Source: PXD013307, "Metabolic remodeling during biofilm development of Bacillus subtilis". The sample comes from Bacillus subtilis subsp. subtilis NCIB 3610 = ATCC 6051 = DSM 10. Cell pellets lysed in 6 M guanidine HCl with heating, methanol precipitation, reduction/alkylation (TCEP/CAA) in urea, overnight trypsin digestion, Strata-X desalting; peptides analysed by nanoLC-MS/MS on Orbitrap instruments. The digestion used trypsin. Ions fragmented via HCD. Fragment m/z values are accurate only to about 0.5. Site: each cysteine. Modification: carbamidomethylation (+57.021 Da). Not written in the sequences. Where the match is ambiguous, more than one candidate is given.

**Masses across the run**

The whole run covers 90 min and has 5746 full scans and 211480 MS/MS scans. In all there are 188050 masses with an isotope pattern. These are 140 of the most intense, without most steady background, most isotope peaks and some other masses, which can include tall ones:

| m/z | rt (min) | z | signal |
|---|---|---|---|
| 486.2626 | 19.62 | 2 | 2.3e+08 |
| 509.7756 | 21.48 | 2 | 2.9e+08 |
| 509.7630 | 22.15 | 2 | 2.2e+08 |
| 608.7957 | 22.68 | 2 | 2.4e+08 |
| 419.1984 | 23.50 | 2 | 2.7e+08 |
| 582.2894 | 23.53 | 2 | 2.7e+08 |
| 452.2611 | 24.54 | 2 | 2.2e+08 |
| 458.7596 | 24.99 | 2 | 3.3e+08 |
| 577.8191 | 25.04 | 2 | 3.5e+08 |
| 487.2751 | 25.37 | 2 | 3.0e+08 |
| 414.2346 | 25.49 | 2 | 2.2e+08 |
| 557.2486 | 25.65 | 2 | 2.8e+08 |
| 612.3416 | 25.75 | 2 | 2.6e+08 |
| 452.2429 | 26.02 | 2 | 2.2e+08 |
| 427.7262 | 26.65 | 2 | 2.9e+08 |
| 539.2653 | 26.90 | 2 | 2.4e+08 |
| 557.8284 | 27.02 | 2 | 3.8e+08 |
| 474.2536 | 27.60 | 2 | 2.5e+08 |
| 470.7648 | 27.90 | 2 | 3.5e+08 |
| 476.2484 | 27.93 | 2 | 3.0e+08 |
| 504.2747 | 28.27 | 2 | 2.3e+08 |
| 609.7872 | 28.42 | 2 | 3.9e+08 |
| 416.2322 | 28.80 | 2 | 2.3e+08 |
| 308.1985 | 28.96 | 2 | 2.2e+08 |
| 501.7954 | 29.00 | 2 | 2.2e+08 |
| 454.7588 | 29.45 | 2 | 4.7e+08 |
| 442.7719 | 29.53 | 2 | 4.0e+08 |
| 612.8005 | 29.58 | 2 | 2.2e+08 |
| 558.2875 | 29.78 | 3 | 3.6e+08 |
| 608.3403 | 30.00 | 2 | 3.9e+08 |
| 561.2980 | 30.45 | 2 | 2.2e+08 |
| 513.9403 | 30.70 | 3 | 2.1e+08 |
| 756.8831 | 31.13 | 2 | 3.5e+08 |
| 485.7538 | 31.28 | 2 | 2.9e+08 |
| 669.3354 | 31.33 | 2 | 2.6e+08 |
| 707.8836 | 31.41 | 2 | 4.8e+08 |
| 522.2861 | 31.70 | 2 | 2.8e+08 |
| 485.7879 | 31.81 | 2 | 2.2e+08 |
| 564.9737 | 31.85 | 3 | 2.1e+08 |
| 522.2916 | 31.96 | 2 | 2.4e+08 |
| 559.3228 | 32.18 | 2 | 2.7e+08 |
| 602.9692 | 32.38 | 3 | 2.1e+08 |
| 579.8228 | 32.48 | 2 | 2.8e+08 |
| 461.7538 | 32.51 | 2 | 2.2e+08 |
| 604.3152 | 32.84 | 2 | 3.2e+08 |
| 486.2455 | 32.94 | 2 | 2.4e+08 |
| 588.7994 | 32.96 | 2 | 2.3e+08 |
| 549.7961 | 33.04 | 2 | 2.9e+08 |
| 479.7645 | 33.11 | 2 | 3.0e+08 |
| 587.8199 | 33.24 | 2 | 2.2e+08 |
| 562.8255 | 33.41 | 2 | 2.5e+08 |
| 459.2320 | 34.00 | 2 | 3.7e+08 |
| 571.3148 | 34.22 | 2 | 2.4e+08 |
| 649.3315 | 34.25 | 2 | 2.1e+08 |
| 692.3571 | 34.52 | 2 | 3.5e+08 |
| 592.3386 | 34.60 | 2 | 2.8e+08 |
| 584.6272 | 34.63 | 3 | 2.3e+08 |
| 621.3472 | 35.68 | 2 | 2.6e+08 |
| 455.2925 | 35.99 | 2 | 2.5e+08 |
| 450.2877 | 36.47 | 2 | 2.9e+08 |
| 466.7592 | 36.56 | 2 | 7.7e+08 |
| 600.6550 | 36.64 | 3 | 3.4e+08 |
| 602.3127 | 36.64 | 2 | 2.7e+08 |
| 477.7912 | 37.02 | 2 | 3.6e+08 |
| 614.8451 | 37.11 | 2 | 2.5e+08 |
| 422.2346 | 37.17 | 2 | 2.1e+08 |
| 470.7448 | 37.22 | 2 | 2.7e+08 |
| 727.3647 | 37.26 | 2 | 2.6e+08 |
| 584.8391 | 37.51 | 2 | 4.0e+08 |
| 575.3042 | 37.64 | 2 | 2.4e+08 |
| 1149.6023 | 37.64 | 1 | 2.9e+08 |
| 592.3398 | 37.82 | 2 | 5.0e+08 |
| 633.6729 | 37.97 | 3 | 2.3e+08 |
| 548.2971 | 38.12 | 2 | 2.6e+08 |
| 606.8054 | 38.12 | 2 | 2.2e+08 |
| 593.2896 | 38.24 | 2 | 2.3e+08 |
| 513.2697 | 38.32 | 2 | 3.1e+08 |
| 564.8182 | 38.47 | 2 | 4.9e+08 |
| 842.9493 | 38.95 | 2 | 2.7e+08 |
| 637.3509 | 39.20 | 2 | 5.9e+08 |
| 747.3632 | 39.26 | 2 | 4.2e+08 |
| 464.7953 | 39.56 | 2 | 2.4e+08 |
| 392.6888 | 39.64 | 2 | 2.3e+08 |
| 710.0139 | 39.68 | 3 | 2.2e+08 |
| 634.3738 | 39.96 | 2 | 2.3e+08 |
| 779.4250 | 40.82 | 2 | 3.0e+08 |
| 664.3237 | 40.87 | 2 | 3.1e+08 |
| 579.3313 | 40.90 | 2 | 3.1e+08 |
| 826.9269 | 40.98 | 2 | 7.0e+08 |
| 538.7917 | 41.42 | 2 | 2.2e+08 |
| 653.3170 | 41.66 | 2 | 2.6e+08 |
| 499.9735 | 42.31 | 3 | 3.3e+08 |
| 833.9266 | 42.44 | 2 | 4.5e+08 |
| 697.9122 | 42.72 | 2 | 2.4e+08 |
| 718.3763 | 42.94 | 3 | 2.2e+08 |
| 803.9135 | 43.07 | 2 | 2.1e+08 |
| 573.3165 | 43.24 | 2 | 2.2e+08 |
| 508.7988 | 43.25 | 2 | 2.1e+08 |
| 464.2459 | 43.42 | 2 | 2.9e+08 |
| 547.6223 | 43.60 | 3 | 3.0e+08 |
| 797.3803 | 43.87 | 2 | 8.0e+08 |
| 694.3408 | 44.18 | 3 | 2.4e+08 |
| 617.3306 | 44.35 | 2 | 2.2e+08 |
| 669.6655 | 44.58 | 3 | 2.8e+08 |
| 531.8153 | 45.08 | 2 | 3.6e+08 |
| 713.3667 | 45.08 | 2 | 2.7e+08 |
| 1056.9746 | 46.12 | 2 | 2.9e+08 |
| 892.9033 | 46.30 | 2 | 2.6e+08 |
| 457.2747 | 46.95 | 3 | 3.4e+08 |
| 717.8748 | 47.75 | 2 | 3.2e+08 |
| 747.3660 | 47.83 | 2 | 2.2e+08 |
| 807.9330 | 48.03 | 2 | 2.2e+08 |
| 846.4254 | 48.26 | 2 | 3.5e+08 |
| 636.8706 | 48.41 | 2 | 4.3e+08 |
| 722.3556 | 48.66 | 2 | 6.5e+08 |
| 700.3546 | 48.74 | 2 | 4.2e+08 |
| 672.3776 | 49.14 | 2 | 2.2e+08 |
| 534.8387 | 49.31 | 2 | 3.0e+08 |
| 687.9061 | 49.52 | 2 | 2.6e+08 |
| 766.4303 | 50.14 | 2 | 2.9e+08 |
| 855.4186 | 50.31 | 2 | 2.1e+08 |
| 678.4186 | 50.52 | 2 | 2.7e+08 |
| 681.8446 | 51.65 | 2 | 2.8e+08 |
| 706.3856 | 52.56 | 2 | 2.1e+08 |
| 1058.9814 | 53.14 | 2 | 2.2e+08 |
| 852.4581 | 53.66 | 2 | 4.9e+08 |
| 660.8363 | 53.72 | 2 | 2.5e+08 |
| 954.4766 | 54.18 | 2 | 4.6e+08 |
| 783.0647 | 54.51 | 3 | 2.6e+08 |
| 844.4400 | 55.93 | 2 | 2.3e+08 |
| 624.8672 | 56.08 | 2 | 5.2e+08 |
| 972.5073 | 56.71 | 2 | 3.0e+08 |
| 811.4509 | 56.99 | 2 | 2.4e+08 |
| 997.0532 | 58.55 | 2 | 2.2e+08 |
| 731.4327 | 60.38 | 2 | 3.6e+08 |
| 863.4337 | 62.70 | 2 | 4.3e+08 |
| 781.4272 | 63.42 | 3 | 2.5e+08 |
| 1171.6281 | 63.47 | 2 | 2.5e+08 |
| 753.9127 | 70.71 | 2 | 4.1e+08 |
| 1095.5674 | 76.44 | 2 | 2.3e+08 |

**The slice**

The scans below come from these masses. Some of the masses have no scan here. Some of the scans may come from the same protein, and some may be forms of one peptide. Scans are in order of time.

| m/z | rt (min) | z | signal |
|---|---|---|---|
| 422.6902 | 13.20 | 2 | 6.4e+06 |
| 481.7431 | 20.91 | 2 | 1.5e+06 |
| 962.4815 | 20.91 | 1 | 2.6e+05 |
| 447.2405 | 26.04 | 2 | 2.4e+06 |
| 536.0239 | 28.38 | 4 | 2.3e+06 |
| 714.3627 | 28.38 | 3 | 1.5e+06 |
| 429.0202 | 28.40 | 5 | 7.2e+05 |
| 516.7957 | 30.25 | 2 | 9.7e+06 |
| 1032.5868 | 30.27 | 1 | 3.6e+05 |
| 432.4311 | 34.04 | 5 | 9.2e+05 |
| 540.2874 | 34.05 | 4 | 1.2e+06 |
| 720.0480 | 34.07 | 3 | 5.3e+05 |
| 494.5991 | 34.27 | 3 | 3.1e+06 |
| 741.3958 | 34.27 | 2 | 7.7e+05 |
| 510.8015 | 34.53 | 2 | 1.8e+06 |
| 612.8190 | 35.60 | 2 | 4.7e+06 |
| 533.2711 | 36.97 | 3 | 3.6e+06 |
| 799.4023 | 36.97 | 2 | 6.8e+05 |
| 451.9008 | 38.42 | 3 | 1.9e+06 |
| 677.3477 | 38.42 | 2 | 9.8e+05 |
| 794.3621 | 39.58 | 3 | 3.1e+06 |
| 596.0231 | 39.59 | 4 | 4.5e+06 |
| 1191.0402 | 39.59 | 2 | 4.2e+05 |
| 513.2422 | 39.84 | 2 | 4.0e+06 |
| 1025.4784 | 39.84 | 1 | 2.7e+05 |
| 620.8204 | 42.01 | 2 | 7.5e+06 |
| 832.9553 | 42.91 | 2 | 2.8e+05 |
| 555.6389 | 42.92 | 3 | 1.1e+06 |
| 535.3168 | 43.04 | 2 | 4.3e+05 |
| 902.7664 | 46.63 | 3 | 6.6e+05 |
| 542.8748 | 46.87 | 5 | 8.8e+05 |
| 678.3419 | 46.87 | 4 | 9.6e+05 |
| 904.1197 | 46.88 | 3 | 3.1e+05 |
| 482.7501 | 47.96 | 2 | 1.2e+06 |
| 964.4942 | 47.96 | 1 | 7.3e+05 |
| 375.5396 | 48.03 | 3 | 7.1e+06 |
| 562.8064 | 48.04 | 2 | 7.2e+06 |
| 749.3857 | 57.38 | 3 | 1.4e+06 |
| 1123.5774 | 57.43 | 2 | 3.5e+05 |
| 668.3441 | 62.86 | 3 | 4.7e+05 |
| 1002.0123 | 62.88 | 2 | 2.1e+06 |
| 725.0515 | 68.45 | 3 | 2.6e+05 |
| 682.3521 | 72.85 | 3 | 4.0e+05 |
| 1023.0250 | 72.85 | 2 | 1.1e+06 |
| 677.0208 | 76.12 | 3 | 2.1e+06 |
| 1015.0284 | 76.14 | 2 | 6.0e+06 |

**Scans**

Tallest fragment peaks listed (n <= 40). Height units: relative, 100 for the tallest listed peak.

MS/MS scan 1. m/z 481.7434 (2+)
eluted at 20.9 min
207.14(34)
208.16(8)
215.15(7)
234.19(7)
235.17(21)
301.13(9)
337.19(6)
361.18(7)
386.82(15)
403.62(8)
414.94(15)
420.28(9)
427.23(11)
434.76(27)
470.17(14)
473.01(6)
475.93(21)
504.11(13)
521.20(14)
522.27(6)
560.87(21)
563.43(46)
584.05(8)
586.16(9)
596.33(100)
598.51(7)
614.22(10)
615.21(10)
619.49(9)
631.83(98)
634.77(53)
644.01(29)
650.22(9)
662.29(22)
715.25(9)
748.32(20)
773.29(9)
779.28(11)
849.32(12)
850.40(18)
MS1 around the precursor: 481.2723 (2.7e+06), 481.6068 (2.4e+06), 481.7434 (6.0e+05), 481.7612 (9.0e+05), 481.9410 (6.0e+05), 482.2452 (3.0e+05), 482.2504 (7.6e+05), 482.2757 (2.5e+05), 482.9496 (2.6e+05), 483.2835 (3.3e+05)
Candidates, best first:
  GDQVSDTLK: 0.85
Protein: NAD kinase 1 (ppnKA, O31612)
Interpreted peaks: {"y5+": 563.43, "y6+": 662.29, "b5-NH3+": 470.17, "y7-NH3+": 773.29, "b3+": 301.13, "b6-H2O+": 584.05, "y3+": 361.18}

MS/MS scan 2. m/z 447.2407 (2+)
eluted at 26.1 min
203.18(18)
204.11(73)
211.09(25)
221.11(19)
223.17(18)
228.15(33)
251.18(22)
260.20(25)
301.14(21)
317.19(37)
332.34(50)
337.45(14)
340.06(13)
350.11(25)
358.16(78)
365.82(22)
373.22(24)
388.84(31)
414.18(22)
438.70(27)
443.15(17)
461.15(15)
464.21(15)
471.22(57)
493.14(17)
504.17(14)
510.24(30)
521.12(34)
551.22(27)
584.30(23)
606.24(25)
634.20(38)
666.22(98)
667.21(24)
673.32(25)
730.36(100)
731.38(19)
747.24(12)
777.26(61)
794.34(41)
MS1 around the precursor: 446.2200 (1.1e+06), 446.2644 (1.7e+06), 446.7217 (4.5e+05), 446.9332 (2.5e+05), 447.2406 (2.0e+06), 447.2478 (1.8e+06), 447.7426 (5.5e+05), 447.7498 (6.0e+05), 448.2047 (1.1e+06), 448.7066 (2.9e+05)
Candidates, best first:
  VQDSFIGK: 0.99
Protein: NAD kinase 1 (ppnKA, O31612)
Interpreted peaks: {"y6+": 666.22, "y2+": 204.11, "y7+": 794.34, "y3+": 317.19, "b2+": 228.15, "y5+": 551.22, "b2-NH3+": 211.09, "b6-NH3+": 673.32, "y6+ isotope": 667.21, "y4+": 464.21, "b7+": 747.24}

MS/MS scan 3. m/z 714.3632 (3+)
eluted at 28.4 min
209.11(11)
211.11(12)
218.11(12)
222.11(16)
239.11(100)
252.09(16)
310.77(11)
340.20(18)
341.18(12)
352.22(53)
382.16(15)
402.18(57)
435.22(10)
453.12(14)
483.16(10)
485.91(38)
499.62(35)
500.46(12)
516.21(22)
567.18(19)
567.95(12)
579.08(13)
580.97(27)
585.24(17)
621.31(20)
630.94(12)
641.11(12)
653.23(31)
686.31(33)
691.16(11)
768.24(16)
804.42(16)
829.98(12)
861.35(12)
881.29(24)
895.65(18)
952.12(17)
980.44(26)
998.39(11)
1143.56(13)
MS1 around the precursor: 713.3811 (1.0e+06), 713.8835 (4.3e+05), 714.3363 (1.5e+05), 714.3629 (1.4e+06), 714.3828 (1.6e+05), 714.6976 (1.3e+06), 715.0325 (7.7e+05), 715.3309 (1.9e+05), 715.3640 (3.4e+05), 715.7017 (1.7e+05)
Candidates, best first:
  THLMHAIGHYVIDHNPSAK: 0.99
Protein: Chromosomal replication initiator protein DnaA (dnaA, P05648)
Interpreted peaks: {"b2+": 239.11, "y4+": 402.18, "b3+": 352.22, "b9++": 499.62, "y6+": 653.23, "y9+": 980.44, "y8+": 881.29, "y5+": 516.21, "y16++": 895.65, "y17++": 952.12, "y7+": 768.24, "b7+": 804.42, "y10+++ or b10-H2O+++": 382.16, "y10+": 1143.56, "y15++": 829.98, "a2+": 211.11, "y11++": 641.11, "b8+": 861.35, "y2+": 218.11, "b11++": 630.94, "b5++": 310.77, "b6+": 691.16, "b9+": 998.39, "b4+": 483.16}

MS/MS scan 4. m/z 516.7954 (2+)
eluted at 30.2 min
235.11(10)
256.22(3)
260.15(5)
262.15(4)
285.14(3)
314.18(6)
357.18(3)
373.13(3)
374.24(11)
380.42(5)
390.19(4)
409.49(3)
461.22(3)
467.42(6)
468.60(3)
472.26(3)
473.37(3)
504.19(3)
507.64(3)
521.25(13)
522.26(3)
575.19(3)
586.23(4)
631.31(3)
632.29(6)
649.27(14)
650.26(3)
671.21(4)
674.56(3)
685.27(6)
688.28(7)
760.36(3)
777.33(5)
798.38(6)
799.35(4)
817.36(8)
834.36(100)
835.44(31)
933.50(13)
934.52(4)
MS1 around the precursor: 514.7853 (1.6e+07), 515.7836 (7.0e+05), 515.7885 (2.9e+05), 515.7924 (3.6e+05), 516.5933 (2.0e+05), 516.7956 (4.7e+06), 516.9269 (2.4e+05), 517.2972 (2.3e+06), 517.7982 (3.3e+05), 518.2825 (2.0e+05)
Candidates, best first:
  VVGQQFNIK: 0.99
Protein: Chromosomal replication initiator protein DnaA (dnaA, P05648)
Interpreted peaks: {"y7+": 834.36, "y7+ isotope": 835.44, "y5+": 649.27, "y8+": 933.50, "y4+": 521.25, "y3+": 374.24, "y7-NH3+": 817.36, "y5-NH3+": 632.29, "y6+": 777.33, "y2+": 260.15, "y8+ isotope": 934.52, "y3-NH3+": 357.18, "y5+ isotope": 650.26, "y6-NH3+": 760.36, "y4+ isotope": 522.26, "b3+": 256.22, "y4-NH3+": 504.19}

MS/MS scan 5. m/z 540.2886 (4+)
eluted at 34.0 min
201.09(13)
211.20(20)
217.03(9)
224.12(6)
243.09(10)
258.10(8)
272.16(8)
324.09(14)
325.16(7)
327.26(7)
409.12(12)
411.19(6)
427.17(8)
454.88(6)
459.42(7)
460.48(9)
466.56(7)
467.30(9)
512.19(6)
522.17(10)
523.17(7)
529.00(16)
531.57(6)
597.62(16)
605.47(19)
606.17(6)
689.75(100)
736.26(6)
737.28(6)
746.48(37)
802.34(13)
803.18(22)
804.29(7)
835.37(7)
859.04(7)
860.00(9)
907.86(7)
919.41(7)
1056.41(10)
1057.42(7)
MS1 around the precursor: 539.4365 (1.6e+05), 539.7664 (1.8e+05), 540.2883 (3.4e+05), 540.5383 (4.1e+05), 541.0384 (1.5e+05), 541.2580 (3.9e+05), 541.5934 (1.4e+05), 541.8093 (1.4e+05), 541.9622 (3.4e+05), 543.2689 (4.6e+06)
Candidates, best first:
  TVGSPLLLPSHHDCMIKPR: 0.99
Protein: NAD kinase 1 (ppnKA, O31612)
Interpreted peaks: {"y11++": 689.75, "y15+++": 605.47, "y9++": 597.62, "y8++": 529.00, "y13++": 802.34, "b2+": 201.09, "y8+": 1056.41, "y7++": 460.48, "b3+": 258.10, "y2+": 272.16, "b4-H2O+": 327.26, "y8+ isotope": 1057.42, "y14++": 859.04, "y7+": 919.41}

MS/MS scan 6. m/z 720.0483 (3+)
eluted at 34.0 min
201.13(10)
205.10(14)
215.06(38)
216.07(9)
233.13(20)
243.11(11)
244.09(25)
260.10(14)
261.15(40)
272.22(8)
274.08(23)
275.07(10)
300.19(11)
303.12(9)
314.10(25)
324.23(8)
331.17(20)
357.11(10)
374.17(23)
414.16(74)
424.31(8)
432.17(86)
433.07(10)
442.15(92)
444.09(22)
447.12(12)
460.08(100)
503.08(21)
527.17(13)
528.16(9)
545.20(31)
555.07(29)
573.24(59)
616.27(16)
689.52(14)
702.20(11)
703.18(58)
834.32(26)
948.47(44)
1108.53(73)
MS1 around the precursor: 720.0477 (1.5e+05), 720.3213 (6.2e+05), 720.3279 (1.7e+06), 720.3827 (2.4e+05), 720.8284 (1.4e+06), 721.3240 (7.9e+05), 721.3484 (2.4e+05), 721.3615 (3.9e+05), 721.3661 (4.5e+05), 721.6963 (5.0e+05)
Same neutral mass as scan 5, at another charge and at about the same time. Shared peaks include that scan's b2+, y2+ and y11++.
Candidates, best first:
  TVGSPLLLPSHHDCMIKPR: 0.90
Protein: NAD kinase 1 (ppnKA, O31612)
Interpreted peaks: {"y11+++": 460.08, "b5+": 442.15, "b12+++": 414.16, "y14+++": 573.24, "b6+": 555.07, "y11++": 689.52, "b2+": 201.13, "y2+": 272.22, "b5-H2O+": 424.31}

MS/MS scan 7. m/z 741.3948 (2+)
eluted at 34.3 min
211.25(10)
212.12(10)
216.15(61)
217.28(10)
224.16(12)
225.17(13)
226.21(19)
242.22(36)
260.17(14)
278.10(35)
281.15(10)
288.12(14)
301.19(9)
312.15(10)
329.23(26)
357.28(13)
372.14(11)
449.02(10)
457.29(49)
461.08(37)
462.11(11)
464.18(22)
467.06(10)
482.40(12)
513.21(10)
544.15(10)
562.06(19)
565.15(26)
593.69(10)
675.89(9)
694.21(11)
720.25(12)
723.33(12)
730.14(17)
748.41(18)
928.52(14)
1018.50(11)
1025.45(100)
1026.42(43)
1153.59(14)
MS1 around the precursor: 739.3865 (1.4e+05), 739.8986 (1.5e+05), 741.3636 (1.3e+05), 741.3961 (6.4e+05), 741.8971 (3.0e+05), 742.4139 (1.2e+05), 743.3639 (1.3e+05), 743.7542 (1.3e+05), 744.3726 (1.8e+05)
Candidates, best first:
  KLSKPSFETWMK: 0.99
Protein: Chromosomal replication initiator protein DnaA (dnaA, P05648)
Interpreted peaks: {"y8+": 1025.45, "b4+": 457.29, "y8+ isotope": 1026.42, "b2+": 242.22, "y2+": 278.10, "b3+": 329.23, "y4+": 565.15, "y3+": 464.18, "y2-H2O+": 260.17, "y9+": 1153.59, "y7+": 928.52, "b2-NH3+": 225.17, "b2-H2O+": 224.16, "y5+": 694.21, "b9+": 1018.50, "b3-NH3+": 312.15, "y8++": 513.21, "a3+": 301.19}

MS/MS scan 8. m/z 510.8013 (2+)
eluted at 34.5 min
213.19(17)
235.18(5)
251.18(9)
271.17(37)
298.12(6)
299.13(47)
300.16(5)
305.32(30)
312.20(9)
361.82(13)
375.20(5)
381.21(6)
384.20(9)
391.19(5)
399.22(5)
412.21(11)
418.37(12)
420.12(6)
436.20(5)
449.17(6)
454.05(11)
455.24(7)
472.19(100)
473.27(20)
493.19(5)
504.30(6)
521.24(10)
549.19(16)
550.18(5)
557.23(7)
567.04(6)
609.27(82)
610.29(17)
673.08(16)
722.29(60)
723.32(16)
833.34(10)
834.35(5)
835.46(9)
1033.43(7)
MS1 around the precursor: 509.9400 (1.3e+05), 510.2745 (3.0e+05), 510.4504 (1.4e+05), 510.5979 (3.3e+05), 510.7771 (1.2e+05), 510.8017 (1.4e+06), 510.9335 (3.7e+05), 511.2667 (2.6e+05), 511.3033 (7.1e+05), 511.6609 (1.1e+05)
Candidates, best first:
  GGAIIHPSIR: 0.99
Protein: NAD kinase 1 (ppnKA, O31612)
Interpreted peaks: {"y4+": 472.19, "y5+": 609.27, "y6+": 722.29, "b4+": 299.13, "a4+ or y2-NH3+": 271.17, "y5++": 305.32, "y4+ isotope": 473.27, "y5+ isotope": 610.29, "y6+ isotope": 723.32, "b6+": 549.19, "y6++": 361.82, "y7++": 418.37, "y8++": 454.05, "b5+": 412.21, "a6+": 521.24, "a5+": 384.20, "y7+": 835.46, "y3+": 375.20, "b6+ isotope": 550.18}

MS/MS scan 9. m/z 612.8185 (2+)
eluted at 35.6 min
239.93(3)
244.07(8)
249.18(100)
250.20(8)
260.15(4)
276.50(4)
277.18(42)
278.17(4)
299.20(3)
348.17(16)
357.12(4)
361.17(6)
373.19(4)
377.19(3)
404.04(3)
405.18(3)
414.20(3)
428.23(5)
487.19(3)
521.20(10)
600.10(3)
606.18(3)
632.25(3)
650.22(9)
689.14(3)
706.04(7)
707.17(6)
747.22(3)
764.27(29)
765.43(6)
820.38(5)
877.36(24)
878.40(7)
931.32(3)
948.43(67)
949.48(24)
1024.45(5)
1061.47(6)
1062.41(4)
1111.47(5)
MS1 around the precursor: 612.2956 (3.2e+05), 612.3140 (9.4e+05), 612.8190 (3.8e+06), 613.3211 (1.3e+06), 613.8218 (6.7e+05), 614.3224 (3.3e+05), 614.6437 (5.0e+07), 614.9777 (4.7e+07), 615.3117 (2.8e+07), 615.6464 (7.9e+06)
Candidates, best first:
  YLALNECTIK: 0.99
Protein: NAD kinase 1 (ppnKA, O31612)
Interpreted peaks: {"a2+": 249.18, "y8+": 948.43, "b2+": 277.18, "y6+": 764.27, "y7+": 877.36, "y8+ isotope": 949.48, "b3+": 348.17, "y4+": 521.20, "y5+": 650.22, "y7+ isotope": 878.40, "y3+": 361.17, "y6+ isotope": 765.43, "y2+": 260.15, "y6-NH3+": 747.22, "y5-H2O+": 632.25, "y8-NH3+": 931.32}

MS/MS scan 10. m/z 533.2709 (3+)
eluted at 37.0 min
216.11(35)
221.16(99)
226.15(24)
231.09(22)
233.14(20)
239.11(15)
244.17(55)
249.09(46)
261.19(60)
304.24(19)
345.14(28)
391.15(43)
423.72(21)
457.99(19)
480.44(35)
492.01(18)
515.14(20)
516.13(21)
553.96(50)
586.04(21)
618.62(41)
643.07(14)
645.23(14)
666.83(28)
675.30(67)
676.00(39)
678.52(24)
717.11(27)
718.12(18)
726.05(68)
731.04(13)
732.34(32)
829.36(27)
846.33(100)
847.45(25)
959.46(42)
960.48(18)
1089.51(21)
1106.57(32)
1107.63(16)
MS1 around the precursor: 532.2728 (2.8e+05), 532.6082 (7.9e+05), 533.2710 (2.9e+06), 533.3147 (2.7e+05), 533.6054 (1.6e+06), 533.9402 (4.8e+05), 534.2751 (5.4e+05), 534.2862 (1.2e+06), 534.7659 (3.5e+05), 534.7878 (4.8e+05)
Candidates, best first:
  FTNEFINSIRDNK: 0.99
Protein: Chromosomal replication initiator protein DnaA (dnaA, P05648)
Interpreted peaks: {"y7+": 846.33, "a2+": 221.16, "y12++": 726.05, "y11++": 675.30, "y2+": 261.19, "y9++": 553.96, "b2+": 249.09, "y8+": 959.46, "y10++": 618.62, "y8++": 480.44, "y9+": 1106.57, "y6+": 732.34, "y11-NH3++ or y11-H2O++": 666.83, "b3-H2O+": 345.14, "y7-NH3+": 829.36, "y7+ isotope": 847.45, "b2-H2O+": 231.09, "y9-NH3+": 1089.51, "y7++": 423.72, "y4-NH3+": 515.14, "y8+ isotope": 960.48, "y9+ isotope": 1107.63, "y5+": 645.23}

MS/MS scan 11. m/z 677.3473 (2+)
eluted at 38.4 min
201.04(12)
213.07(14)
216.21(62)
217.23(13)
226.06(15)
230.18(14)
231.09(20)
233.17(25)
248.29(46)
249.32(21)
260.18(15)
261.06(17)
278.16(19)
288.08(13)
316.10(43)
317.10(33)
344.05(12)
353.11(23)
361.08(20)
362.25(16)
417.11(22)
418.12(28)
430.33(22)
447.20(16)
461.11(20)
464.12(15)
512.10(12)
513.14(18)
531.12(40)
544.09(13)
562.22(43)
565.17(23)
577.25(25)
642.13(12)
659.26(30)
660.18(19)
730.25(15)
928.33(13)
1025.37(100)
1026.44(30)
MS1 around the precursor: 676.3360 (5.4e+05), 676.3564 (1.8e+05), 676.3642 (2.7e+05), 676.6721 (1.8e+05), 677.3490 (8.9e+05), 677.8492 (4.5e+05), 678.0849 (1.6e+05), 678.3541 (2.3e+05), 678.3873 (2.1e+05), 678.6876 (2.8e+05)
Relative to scan 7, this peptide measures about 128.10 Da lighter. Recurring here: that scan's y2+, y3+, y4+, y7+ and y8+. Moved by the same mass: scan 7's b3+ to 201.04 (b2+ here).
Candidates, best first:
  LSKPSFETWMK: 0.99
Protein: Chromosomal replication initiator protein DnaA (dnaA, P05648)
Interpreted peaks: {"y8+": 1025.37, "y8+ isotope": 1026.44, "y9++": 577.25, "y4+": 565.17, "y2+": 278.16, "b5+": 513.14, "y2-NH3+": 261.06, "y3-NH3+": 447.20, "y2-H2O+": 260.18, "y3+": 464.12, "y7+": 928.33, "b2+": 201.04, "b6-H2O+": 642.13}

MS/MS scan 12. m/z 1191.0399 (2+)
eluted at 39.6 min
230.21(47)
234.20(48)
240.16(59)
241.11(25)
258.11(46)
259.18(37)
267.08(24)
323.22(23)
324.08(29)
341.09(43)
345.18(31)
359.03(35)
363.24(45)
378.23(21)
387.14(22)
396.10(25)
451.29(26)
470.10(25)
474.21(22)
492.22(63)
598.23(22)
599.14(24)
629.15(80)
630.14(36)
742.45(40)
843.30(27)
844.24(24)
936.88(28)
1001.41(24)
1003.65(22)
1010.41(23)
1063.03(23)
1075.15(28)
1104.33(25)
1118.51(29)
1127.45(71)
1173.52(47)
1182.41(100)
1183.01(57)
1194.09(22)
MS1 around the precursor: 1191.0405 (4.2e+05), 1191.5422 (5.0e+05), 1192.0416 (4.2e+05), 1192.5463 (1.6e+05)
Candidates, best first:
  EQTQEEFFHTFNTLHEESK: 0.99
Protein: Chromosomal replication initiator protein DnaA (dnaA, P05648)
Interpreted peaks: {"parent-H2O++": 1182.41, "y5+": 629.15, "y4+": 492.22, "b2-H2O+": 240.16, "parent-NH3++": 1183.01, "y2+": 234.20, "a2+": 230.21, "b2+": 258.11, "y3+": 363.24, "b3-H2O+": 341.09, "y6+": 742.45, "y5+ isotope": 630.14, "b3+": 359.03, "y7+": 843.30, "y9+": 1104.33, "b4-NH3+": 470.10, "b5-NH3+": 599.14, "b5-H2O+": 598.23, "y4-H2O+": 474.21}

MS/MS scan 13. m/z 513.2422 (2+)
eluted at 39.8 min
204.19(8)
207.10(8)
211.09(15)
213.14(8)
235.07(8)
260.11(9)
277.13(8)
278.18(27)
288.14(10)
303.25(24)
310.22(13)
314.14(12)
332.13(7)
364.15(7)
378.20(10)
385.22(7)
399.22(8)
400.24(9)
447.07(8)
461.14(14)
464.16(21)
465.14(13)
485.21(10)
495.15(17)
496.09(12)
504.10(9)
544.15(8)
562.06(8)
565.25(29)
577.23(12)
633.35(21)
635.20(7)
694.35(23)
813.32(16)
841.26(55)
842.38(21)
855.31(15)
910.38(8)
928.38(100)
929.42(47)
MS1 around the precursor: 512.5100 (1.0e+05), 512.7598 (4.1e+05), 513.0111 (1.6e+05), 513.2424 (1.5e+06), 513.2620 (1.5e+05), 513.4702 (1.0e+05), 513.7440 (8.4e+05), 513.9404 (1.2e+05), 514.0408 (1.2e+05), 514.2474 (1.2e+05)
Compared with scan 11, this peptide measures about 328.21 Da lighter. Recurring here: scan 11's y2+, y3+, y4+ and y7+.
Candidates, best first:
  PSFETWMK: 0.99
Protein: Chromosomal replication initiator protein DnaA (dnaA, P05648)
Interpreted peaks: {"y7+": 928.38, "y6+": 841.26, "y7+ isotope": 929.42, "y4+": 565.25, "y2+": 278.18, "y5+": 694.35, "y3+": 464.16, "y6+ isotope": 842.38, "b4+": 461.14, "b3-H2O+": 314.14, "y2-H2O+": 260.11, "parent-H2O++": 504.10, "y7-H2O+": 910.38, "b5-H2O+": 544.15, "b5+": 562.06, "b3+": 332.13}

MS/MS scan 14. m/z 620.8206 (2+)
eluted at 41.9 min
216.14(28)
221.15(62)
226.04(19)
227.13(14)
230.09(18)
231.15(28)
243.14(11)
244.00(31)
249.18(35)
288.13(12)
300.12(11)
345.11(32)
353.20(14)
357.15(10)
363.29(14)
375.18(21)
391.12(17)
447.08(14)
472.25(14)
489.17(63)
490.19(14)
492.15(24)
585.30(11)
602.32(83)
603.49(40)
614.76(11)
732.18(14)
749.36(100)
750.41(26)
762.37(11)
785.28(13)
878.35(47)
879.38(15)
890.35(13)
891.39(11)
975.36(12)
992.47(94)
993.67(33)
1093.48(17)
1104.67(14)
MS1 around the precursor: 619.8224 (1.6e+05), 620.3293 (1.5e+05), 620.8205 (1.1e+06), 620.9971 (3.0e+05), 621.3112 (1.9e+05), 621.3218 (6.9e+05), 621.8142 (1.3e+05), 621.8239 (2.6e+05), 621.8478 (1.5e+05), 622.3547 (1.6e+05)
Compared with scan 10, this peptide measures about 357.16 Da lighter. Recurring here: scan 10's b2+. Shifted by that mass: scan 10's y5+ to 288.13 (y2+ here), y6+ to 375.18 (y3+ here), y7+ to 489.17 (y4+ here), y8+ to 602.32 (y5+ here), y9+ to 749.36 (y6+ here).
Candidates, best first:
  FTNEFINSIR: 0.99
Protein: Chromosomal replication initiator protein DnaA (dnaA, P05648)
Interpreted peaks: {"y6+": 749.36, "y8+": 992.47, "y5+": 602.32, "y4+": 489.17, "a2+": 221.15, "y7+": 878.35, "y5+ isotope": 603.49, "b2+": 249.18, "y8+ isotope": 993.67, "b3-H2O+": 345.11, "b2-H2O+": 231.15, "y6+ isotope": 750.41, "b4+": 492.15, "y3+": 375.18, "y9+": 1093.48, "y7+ isotope": 879.38, "y4+ isotope": 490.19, "y4-NH3+": 472.25, "y8-NH3+": 975.36, "y2+": 288.13, "y5-NH3+": 585.30, "y3-H2O+": 357.15}

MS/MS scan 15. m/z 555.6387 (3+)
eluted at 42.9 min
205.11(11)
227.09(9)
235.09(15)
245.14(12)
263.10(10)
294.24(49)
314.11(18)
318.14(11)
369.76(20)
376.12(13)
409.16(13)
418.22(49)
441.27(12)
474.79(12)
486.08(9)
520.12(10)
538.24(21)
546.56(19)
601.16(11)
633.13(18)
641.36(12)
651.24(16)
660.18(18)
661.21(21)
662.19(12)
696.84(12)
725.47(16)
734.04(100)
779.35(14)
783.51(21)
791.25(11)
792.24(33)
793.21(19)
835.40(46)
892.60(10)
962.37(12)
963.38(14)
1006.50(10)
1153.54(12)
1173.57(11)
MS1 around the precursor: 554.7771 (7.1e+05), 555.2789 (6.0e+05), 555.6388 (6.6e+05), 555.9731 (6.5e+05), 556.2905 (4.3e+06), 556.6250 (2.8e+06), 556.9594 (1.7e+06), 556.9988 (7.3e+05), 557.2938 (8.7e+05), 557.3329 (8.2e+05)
Compared with scan 4, the neutral mass is about 632.32 Da heavier. Moved by the same mass: that scan's y2+ to 892.60 (y7+ here), y3+ to 1006.50 (y8+ here), y4+ to 1153.54 (y9+ here).
Candidates, best first:
  VVGQQFNIKLEDFK: 0.99
Protein: Chromosomal replication initiator protein DnaA (dnaA, P05648)
Interpreted peaks: {"y12++": 734.04, "y2+": 294.24, "y13++": 783.51, "y4+": 538.24, "y5+": 651.24, "y6+": 779.35, "y3+": 409.16, "y10++ or b6-H2O+": 641.36, "y9+": 1153.54, "y3++": 205.11, "y7+": 892.60, "y8+": 1006.50, "y4-H2O+": 520.12}

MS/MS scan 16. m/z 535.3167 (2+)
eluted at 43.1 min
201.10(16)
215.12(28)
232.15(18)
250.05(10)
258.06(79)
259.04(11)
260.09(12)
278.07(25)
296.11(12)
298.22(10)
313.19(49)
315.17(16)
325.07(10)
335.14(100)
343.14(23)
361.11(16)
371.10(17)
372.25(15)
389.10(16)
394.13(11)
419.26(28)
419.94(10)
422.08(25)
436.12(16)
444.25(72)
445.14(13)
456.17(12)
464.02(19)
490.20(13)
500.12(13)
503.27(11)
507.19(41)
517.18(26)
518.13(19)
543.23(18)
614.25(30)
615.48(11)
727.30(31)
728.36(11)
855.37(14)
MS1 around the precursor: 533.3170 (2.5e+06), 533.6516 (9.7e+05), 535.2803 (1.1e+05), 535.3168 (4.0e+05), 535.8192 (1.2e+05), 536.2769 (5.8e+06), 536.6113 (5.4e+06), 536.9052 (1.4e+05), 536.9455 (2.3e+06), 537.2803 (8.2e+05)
Candidates, best first:
  DVQLAVPSLK: 0.99
Protein: Uncharacterized HTH-type transcriptional regulator YvbU (yvbU, O32255)
Interpreted peaks: {"y4+": 444.25, "y7+": 727.30, "y6+": 614.25, "b2+": 215.12, "b3+": 343.14, "y5+": 543.23, "a3+": 315.17, "y8+": 855.37, "y4+ isotope": 445.14, "b4+": 456.17, "y2+": 260.09, "y7+ isotope": 728.36, "b3-H2O+": 325.07}

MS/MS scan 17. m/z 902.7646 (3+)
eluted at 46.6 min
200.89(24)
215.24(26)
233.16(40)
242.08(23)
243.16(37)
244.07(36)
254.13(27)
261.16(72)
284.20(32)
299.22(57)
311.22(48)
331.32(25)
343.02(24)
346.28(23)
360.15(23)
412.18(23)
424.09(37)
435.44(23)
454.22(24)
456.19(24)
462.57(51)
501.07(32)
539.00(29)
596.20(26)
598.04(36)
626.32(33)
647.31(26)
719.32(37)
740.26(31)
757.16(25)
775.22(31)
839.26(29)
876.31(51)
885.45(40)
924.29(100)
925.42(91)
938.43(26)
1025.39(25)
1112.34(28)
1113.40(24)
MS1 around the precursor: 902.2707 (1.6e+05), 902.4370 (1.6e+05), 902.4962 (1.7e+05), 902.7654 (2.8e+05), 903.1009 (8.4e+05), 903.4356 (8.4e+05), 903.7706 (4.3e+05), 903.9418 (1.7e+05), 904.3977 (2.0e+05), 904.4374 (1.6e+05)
Candidates, best first:
  GQLFETFRGDGLCLSTPSGSTAYNK: 0.90
Protein: NAD kinase 1 (ppnKA, O31612)
Interpreted peaks: {"y9+": 924.29, "y2+": 261.16, "b3+": 299.22, "y3+": 424.09, "y2-H2O+": 243.16, "y7+": 740.26, "y11+": 1112.34, "y5+": 596.20, "y10+": 1025.39, "y11+ isotope": 1113.40, "b7++": 412.18}

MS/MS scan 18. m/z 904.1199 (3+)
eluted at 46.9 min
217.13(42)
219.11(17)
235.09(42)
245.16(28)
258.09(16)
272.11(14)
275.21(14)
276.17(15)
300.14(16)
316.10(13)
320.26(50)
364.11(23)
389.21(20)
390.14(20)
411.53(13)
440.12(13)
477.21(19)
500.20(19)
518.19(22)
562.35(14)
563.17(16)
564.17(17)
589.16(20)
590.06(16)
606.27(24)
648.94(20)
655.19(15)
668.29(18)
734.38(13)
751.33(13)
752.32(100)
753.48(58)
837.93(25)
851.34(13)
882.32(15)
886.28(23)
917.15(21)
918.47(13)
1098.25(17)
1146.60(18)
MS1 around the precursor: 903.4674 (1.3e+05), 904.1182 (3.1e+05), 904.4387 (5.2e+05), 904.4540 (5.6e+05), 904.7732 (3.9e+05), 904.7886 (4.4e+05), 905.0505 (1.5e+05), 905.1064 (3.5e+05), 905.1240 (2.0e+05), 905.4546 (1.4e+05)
Candidates, best first:
  TAFVGVHTGHLGFYADWVPHEIEK: 0.90
Protein: NAD kinase 1 (ppnKA, O31612)
Interpreted peaks: {"y6+": 752.32, "y6+ isotope": 753.48, "b3+": 320.26, "y4+": 518.19, "y3+": 389.21, "b12++": 589.16, "y4-H2O+": 500.20, "y20++": 1146.60, "y2-H2O+": 258.09, "y2+": 276.17, "y5+": 655.19, "y6-H2O+": 734.38, "y7+": 851.34}

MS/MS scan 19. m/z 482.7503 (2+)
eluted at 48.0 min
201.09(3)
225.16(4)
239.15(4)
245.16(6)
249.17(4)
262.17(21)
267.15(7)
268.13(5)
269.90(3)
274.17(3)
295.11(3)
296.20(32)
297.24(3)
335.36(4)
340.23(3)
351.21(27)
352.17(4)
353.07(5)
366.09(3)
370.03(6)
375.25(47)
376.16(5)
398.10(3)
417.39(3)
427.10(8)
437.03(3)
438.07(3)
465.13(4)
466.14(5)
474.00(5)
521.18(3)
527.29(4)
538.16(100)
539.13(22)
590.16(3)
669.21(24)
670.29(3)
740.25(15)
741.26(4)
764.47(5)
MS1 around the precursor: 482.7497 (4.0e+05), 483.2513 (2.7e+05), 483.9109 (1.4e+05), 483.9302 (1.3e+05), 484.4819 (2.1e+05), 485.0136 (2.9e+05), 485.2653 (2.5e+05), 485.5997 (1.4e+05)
Candidates, best first:
  (pyro)-QIAMYLSR: 0.99
Protein: Chromosomal replication initiator protein DnaA (dnaA, P05648)
Interpreted peaks: {"y4+": 538.16, "y3+": 375.25, "b3+": 296.20, "y5+": 669.21, "y4+ isotope": 539.13, "y2+": 262.17, "y6+": 740.25, "b4+": 427.10, "y2-NH3+": 245.16, "y3+ isotope": 376.16, "y6+ isotope": 741.26, "b2+": 225.16, "y5+ isotope": 670.29, "y4-NH3+": 521.18, "b5+": 590.16}

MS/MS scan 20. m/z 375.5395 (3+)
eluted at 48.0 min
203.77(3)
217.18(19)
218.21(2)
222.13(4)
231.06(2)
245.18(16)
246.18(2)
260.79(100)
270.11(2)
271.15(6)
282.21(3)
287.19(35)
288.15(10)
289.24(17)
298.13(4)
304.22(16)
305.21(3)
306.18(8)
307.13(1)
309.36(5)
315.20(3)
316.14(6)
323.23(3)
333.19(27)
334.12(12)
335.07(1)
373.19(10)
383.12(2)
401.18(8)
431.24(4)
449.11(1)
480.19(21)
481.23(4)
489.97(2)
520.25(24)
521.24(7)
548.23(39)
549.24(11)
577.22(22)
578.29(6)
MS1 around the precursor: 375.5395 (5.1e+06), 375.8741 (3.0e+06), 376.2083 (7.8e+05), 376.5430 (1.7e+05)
Candidates, best first:
  FRPFPFWK: 0.99
Protein: NAD kinase 1 (ppnKA, O31612)
Interpreted peaks: {"b4+": 548.23, "b2-NH3+": 287.19, "y2+": 333.19, "y4+": 577.22, "y3+": 480.19, "y4++": 289.24, "b2+": 304.22, "b4+ isotope": 549.24, "a3+": 373.19, "b3+": 401.18, "y2-NH3+": 316.14, "y4+ isotope": 578.29, "y3+ isotope": 481.23, "b5++": 323.23, "b3-H2O+": 383.12}

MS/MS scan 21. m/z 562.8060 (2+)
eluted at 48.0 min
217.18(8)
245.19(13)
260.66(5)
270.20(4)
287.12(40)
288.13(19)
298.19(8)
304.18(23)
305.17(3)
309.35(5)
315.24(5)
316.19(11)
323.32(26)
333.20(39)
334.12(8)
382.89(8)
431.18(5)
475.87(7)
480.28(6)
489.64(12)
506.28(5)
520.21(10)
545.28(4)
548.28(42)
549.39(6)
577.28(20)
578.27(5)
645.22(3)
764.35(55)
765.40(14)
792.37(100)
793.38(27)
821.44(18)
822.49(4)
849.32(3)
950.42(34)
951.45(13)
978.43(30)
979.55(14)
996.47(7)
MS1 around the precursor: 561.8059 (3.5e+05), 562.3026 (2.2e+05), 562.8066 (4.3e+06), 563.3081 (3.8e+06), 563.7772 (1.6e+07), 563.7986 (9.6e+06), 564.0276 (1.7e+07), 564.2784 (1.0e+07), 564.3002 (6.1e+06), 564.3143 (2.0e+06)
The same neutral mass as scan 20, in a different charge state and at about the same time. The peaks in common include scan 20's b2+, b4+, b5++, y2+, y3+ and y4+.
Candidates, best first:
  FRPFPFWK: 0.99
Protein: NAD kinase 1 (ppnKA, O31612)
Interpreted peaks: {"b6+": 792.37, "b4+": 548.28, "b2-NH3+": 287.12, "y2+": 333.20, "b7+": 978.43, "b6+ isotope": 793.38, "b5++": 323.32, "b2+": 304.18, "y4+": 577.28, "y6+": 821.44, "b7+ isotope": 979.55, "b7++ or y7++": 489.64, "y2-NH3+": 316.19, "b4+ isotope": 549.39, "y3+": 480.28, "y2-H2O+": 315.24, "y4+ isotope": 578.27, "y6+ isotope": 822.49, "b5+": 645.22}

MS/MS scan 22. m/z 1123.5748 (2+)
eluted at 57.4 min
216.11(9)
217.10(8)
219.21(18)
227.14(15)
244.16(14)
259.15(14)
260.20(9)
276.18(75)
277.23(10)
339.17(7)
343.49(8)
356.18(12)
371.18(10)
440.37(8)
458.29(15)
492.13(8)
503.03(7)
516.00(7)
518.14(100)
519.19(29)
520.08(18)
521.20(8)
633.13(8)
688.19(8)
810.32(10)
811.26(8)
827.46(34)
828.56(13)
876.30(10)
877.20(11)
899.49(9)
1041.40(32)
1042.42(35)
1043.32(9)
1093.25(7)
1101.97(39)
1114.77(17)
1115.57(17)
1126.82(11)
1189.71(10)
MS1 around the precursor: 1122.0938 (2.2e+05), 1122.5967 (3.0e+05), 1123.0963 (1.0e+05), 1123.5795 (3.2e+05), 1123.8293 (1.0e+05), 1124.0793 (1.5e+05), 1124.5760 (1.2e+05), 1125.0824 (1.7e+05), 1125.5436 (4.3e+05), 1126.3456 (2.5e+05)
Candidates, best first:
  SRFEWGLITDITPPDLETR: 0.90
Protein: Chromosomal replication initiator protein DnaA (dnaA, P05648)
Interpreted peaks: {"y4+": 518.14, "y2+": 276.18, "y7+": 827.46, "y9+": 1041.40, "y4+ isotope": 519.19, "parent-H2O++": 1114.77, "b2-NH3+": 227.14, "b2+": 244.16, "y2-NH3+": 259.15, "y7+ isotope": 828.56, "y7-NH3+": 810.32, "b7+": 876.30, "a2+": 216.11, "b5-H2O+": 688.19, "y5+": 633.13, "a4+": 492.13, "b4-NH3+": 503.03}

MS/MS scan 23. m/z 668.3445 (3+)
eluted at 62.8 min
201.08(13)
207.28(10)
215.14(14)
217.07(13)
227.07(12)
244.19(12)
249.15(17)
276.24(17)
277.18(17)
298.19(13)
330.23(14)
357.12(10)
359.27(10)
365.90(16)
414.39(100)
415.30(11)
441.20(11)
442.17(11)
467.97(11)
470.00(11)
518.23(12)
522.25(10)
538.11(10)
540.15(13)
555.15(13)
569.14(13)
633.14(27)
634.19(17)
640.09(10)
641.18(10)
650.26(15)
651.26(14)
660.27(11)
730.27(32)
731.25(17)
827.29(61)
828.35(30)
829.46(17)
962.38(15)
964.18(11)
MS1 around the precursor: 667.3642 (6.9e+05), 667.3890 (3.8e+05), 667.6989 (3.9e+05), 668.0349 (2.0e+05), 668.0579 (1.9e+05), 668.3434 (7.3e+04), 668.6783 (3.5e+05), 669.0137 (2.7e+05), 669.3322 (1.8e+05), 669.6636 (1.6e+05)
Relative to scan 22, this peptide measures about 243.12 Da lighter. Shared peaks include scan 22's y2+, y4+ and y7+.
Candidates, best first:
  FEWGLITDITPPDLETR: 0.90
Protein: Chromosomal replication initiator protein DnaA (dnaA, P05648)
Interpreted peaks: {"y7++": 414.39, "y7+": 827.29, "y6+": 730.27, "y7+ isotope": 828.35, "y5+ or b5+": 633.14, "y6+ isotope": 731.25, "b2+": 277.18, "y2+": 276.24, "a2+": 249.15, "y6++": 365.90, "b8+": 962.38, "y4+": 518.23, "b9++": 538.11}

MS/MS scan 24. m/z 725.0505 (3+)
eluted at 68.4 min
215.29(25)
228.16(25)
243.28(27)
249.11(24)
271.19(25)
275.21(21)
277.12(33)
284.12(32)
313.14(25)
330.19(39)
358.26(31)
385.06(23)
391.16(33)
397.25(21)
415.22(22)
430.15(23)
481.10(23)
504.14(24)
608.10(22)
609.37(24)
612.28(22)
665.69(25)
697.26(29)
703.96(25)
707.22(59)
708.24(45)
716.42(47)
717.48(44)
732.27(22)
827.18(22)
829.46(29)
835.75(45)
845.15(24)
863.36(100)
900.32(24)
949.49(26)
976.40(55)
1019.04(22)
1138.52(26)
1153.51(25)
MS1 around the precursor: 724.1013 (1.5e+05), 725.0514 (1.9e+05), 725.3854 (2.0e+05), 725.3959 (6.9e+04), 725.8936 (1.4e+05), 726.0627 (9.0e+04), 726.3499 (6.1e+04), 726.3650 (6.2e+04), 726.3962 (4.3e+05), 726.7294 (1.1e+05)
Candidates, best first:
  M(ox)ENILDLWNQALAQIEKK: 0.99
Protein: Chromosomal replication initiator protein DnaA (dnaA, P05648)
Interpreted peaks: {"y6+": 716.42, "y14++": 835.75, "b3+": 391.16, "b2+": 277.12, "y7+": 829.46, "y16++": 949.49, "a2+": 249.11, "b4+": 504.14, "y7++": 415.22, "b6+": 732.27, "y2+": 275.21}

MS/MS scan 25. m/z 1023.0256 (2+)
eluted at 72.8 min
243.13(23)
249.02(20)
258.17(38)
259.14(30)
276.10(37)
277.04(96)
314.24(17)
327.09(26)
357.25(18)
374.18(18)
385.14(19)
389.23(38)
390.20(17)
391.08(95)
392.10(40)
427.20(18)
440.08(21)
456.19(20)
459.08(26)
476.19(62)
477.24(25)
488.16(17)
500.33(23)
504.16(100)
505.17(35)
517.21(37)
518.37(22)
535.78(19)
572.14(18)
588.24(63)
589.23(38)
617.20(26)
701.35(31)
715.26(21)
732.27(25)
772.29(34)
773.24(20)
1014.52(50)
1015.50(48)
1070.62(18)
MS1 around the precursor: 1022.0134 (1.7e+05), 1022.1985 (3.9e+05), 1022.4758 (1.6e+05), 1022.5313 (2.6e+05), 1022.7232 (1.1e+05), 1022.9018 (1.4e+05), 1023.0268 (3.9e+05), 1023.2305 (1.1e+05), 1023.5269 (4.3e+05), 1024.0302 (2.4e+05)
Against scan 24, the neutral mass is about 128.09 Da lighter. The peaks in common include that scan's b2+, b3+, b4+ and b6+. Moved by the same mass: that scan's y6+ to 588.24 (y5+ here), y7+ to 701.35 (y6+ here).
Candidates, best first:
  M(ox)ENILDLWNQALAQIEK: 0.99
Protein: Chromosomal replication initiator protein DnaA (dnaA, P05648)
Interpreted peaks: {"b4+": 504.16, "b2+": 277.04, "b3+": 391.08, "y5+": 588.24, "a4+": 476.19, "y9+": 1014.52, "y3+": 389.23, "y4+": 517.21, "y2+": 276.10, "b4+ isotope": 505.17, "y7+": 772.29, "y6+": 701.35, "b5+": 617.20, "b6+": 732.27, "b6-NH3+": 715.26, "a2+": 249.02, "y7+ isotope": 773.24, "b3-NH3+": 374.18}

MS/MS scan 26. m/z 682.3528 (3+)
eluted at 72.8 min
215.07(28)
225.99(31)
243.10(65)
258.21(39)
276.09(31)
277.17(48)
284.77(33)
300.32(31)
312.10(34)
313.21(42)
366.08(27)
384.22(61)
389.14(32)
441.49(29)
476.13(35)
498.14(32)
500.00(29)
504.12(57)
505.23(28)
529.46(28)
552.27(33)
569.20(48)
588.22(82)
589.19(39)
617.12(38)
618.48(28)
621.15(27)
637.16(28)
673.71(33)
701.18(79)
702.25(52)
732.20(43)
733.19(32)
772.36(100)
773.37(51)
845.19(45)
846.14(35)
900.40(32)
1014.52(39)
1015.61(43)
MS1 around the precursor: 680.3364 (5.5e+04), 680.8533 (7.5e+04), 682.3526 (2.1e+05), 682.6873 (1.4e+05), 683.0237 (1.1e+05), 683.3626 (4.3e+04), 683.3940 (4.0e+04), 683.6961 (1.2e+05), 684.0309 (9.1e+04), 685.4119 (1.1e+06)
Same neutral mass as scan 25, at another charge and at about the same time. Shared peaks include scan 25's b5+, b6+, y2+, y3+, y5+, y6+, y7+ and y9+.
Candidates, best first:
  M(ox)ENILDLWNQALAQIEK: 0.99
Protein: Chromosomal replication initiator protein DnaA (dnaA, P05648)
Interpreted peaks: {"y7+": 772.36, "y5+": 588.22, "y6+": 701.18, "b4+": 504.12, "y7+ isotope": 773.37, "b2+": 277.17, "b7+": 845.19, "b6+": 732.20, "y9+": 1014.52, "y5+ isotope": 589.19, "b5+": 617.12, "y8+": 900.40, "y3+": 389.14, "y2+": 276.09, "y4-NH3+": 500.00, "b10++": 637.16}

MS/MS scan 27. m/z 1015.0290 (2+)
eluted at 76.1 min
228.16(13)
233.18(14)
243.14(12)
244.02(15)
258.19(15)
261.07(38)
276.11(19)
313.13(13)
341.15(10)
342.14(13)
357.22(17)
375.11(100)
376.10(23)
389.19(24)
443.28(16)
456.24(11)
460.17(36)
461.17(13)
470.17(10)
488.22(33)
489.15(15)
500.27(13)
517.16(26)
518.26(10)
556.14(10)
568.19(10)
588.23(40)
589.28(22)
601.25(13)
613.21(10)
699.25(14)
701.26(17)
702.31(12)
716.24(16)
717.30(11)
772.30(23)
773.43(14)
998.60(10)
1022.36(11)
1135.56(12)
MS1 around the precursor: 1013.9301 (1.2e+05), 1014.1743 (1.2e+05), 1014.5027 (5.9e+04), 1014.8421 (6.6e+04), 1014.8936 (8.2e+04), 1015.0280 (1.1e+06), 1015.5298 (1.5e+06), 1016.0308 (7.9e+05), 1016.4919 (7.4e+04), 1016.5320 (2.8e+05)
Relative to scan 26, this peptide measures about 15.99 Da lighter. The peaks in common include that scan's y2+, y3+, y5+, y6+ and y7+. Moved by the same mass: that scan's b2+ to 261.07, b4+ to 488.22, b5+ to 601.25, b6+ to 716.24.
Candidates, best first:
  MENILDLWNQALAQIEK: 0.99
Protein: Chromosomal replication initiator protein DnaA (dnaA, P05648)
Interpreted peaks: {"b3+": 375.11, "y5+": 588.23, "b2+": 261.07, "a4+": 460.17, "b4+": 488.22, "y4+": 517.16, "y3+": 389.19, "b3+ isotope": 376.10, "y7+": 772.30, "y2+": 276.11, "y6+": 701.26, "b6+": 716.24, "a2+": 233.18, "b6-NH3+": 699.25, "y7+ isotope": 773.43, "y4-NH3+": 500.27, "b5+": 601.25, "y4+ isotope": 518.26, "b4-H2O+": 470.17}

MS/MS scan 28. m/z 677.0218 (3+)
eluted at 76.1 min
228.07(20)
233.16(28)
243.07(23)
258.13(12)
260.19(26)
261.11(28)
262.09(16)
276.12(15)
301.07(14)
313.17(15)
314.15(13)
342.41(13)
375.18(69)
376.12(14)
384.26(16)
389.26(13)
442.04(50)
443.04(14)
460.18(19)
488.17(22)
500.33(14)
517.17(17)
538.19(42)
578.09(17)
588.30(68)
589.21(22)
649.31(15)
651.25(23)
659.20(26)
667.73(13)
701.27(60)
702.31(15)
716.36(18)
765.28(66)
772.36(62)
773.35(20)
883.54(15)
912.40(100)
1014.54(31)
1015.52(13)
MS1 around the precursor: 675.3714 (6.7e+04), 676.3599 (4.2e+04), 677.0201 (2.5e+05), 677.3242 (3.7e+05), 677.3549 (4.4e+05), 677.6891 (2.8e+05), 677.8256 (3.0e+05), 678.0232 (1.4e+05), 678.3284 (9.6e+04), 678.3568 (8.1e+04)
Same neutral mass as scan 27, at another charge and at about the same time. Shared peaks include that scan's b4+, b6+, y2+, y3+, y4+, y5+, y6+ and y7+.
Candidates, best first:
  MENILDLWNQALAQIEK: 0.99
Protein: Chromosomal replication initiator protein DnaA (dnaA, P05648)
Interpreted peaks: {"b3+": 375.18, "y5+": 588.30, "y7+": 772.36, "y6+": 701.27, "y9+": 1014.54, "b2+": 261.11, "a2+": 233.16, "b2-H2O+": 243.07, "b4+": 488.17, "y5+ isotope": 589.21, "y7+ isotope": 773.35, "a4+": 460.18, "b6+": 716.36, "y4+": 517.17, "y6+ isotope": 702.31, "y2+": 276.12, "b3+ isotope": 376.12, "y4-NH3+": 500.33, "y3+": 389.26, "y2-H2O+": 258.13}

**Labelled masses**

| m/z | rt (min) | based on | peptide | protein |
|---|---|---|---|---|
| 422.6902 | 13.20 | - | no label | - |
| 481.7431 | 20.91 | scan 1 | GDQVSDTLK | ppnKA |
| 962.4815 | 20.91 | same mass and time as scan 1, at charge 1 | GDQVSDTLK | ppnKA |
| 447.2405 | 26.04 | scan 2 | VQDSFIGK | ppnKA |
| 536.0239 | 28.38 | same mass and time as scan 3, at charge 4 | THLMHAIGHYVIDHNPSAK | dnaA |
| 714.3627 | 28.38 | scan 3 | THLMHAIGHYVIDHNPSAK | dnaA |
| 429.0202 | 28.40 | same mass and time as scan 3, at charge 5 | THLMHAIGHYVIDHNPSAK | dnaA |
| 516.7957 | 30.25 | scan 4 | VVGQQFNIK | dnaA |
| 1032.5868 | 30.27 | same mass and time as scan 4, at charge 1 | VVGQQFNIK | dnaA |
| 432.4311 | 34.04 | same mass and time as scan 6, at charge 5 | TVGSPLLLPSHHDCMIKPR | ppnKA |
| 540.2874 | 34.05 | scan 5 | TVGSPLLLPSHHDCMIKPR | ppnKA |
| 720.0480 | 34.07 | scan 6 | TVGSPLLLPSHHDCMIKPR | ppnKA |
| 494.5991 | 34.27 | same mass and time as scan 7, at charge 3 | KLSKPSFETWMK | dnaA |
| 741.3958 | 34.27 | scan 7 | KLSKPSFETWMK | dnaA |
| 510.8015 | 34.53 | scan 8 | GGAIIHPSIR | ppnKA |
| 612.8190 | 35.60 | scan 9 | YLALNECTIK | ppnKA |
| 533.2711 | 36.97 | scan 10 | FTNEFINSIRDNK | dnaA |
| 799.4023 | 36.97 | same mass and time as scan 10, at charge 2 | FTNEFINSIRDNK | dnaA |
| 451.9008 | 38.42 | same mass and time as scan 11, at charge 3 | LSKPSFETWMK | dnaA |
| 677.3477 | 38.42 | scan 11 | LSKPSFETWMK | dnaA |
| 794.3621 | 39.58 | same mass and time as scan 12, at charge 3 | EQTQEEFFHTFNTLHEESK | dnaA |
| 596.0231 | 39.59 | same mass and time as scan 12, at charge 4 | EQTQEEFFHTFNTLHEESK | dnaA |
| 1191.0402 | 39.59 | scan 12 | EQTQEEFFHTFNTLHEESK | dnaA |
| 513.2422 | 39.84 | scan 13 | PSFETWMK | dnaA |
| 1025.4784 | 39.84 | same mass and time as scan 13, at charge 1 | PSFETWMK | dnaA |
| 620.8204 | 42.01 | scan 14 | FTNEFINSIR | dnaA |
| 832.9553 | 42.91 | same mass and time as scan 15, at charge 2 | VVGQQFNIKLEDFK | dnaA |
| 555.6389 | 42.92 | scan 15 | VVGQQFNIKLEDFK | dnaA |
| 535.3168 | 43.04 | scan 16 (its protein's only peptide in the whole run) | DVQLAVPSLK | yvbU (rests on one peptide) |
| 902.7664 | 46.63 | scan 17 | GQLFETFRGDGLCLSTPSGSTAYNK | ppnKA |
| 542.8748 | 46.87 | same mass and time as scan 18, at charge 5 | TAFVGVHTGHLGFYADWVPHEIEK | ppnKA |
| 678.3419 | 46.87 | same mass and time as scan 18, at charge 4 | TAFVGVHTGHLGFYADWVPHEIEK | ppnKA |
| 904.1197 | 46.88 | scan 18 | TAFVGVHTGHLGFYADWVPHEIEK | ppnKA |
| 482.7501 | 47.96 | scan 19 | (pyro)-QIAMYLSR | dnaA |
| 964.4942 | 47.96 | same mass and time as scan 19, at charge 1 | (pyro)-QIAMYLSR | dnaA |
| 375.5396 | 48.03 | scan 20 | FRPFPFWK | ppnKA |
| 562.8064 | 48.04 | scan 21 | FRPFPFWK | ppnKA |
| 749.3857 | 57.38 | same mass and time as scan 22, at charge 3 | SRFEWGLITDITPPDLETR | dnaA |
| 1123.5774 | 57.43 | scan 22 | SRFEWGLITDITPPDLETR | dnaA |
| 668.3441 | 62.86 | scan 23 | FEWGLITDITPPDLETR | dnaA |
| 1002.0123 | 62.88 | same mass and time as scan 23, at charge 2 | FEWGLITDITPPDLETR | dnaA |
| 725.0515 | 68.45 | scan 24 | M(ox)ENILDLWNQALAQIEKK | dnaA |
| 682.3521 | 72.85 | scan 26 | M(ox)ENILDLWNQALAQIEK | dnaA |
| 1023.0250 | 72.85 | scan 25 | M(ox)ENILDLWNQALAQIEK | dnaA |
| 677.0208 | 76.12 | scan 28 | MENILDLWNQALAQIEK | dnaA |
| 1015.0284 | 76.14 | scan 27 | MENILDLWNQALAQIEK | dnaA |

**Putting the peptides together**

- Scans 1, 2, 5, 6, 8, 9, 17, 18, 20 and 21: 8 peptides of NAD kinase 1 (ppnKA, O31612). These scans cover residues 9-17, 62-85, 118-127, 141-165, 168-177, 194-212, 248-255 and 257-264 of its 266 residues.
- Scans 3, 4, 7, 10, 11, 12, 13, 14, 15, 19, 22, 23, 24, 25, 26, 27 and 28: 14 peptides of Chromosomal replication initiator protein DnaA (dnaA, P05648). These scans cover residues 1-29, 158-176, 185-197, 223-241, 263-281, 362-375 and 388-395 of its 446 residues.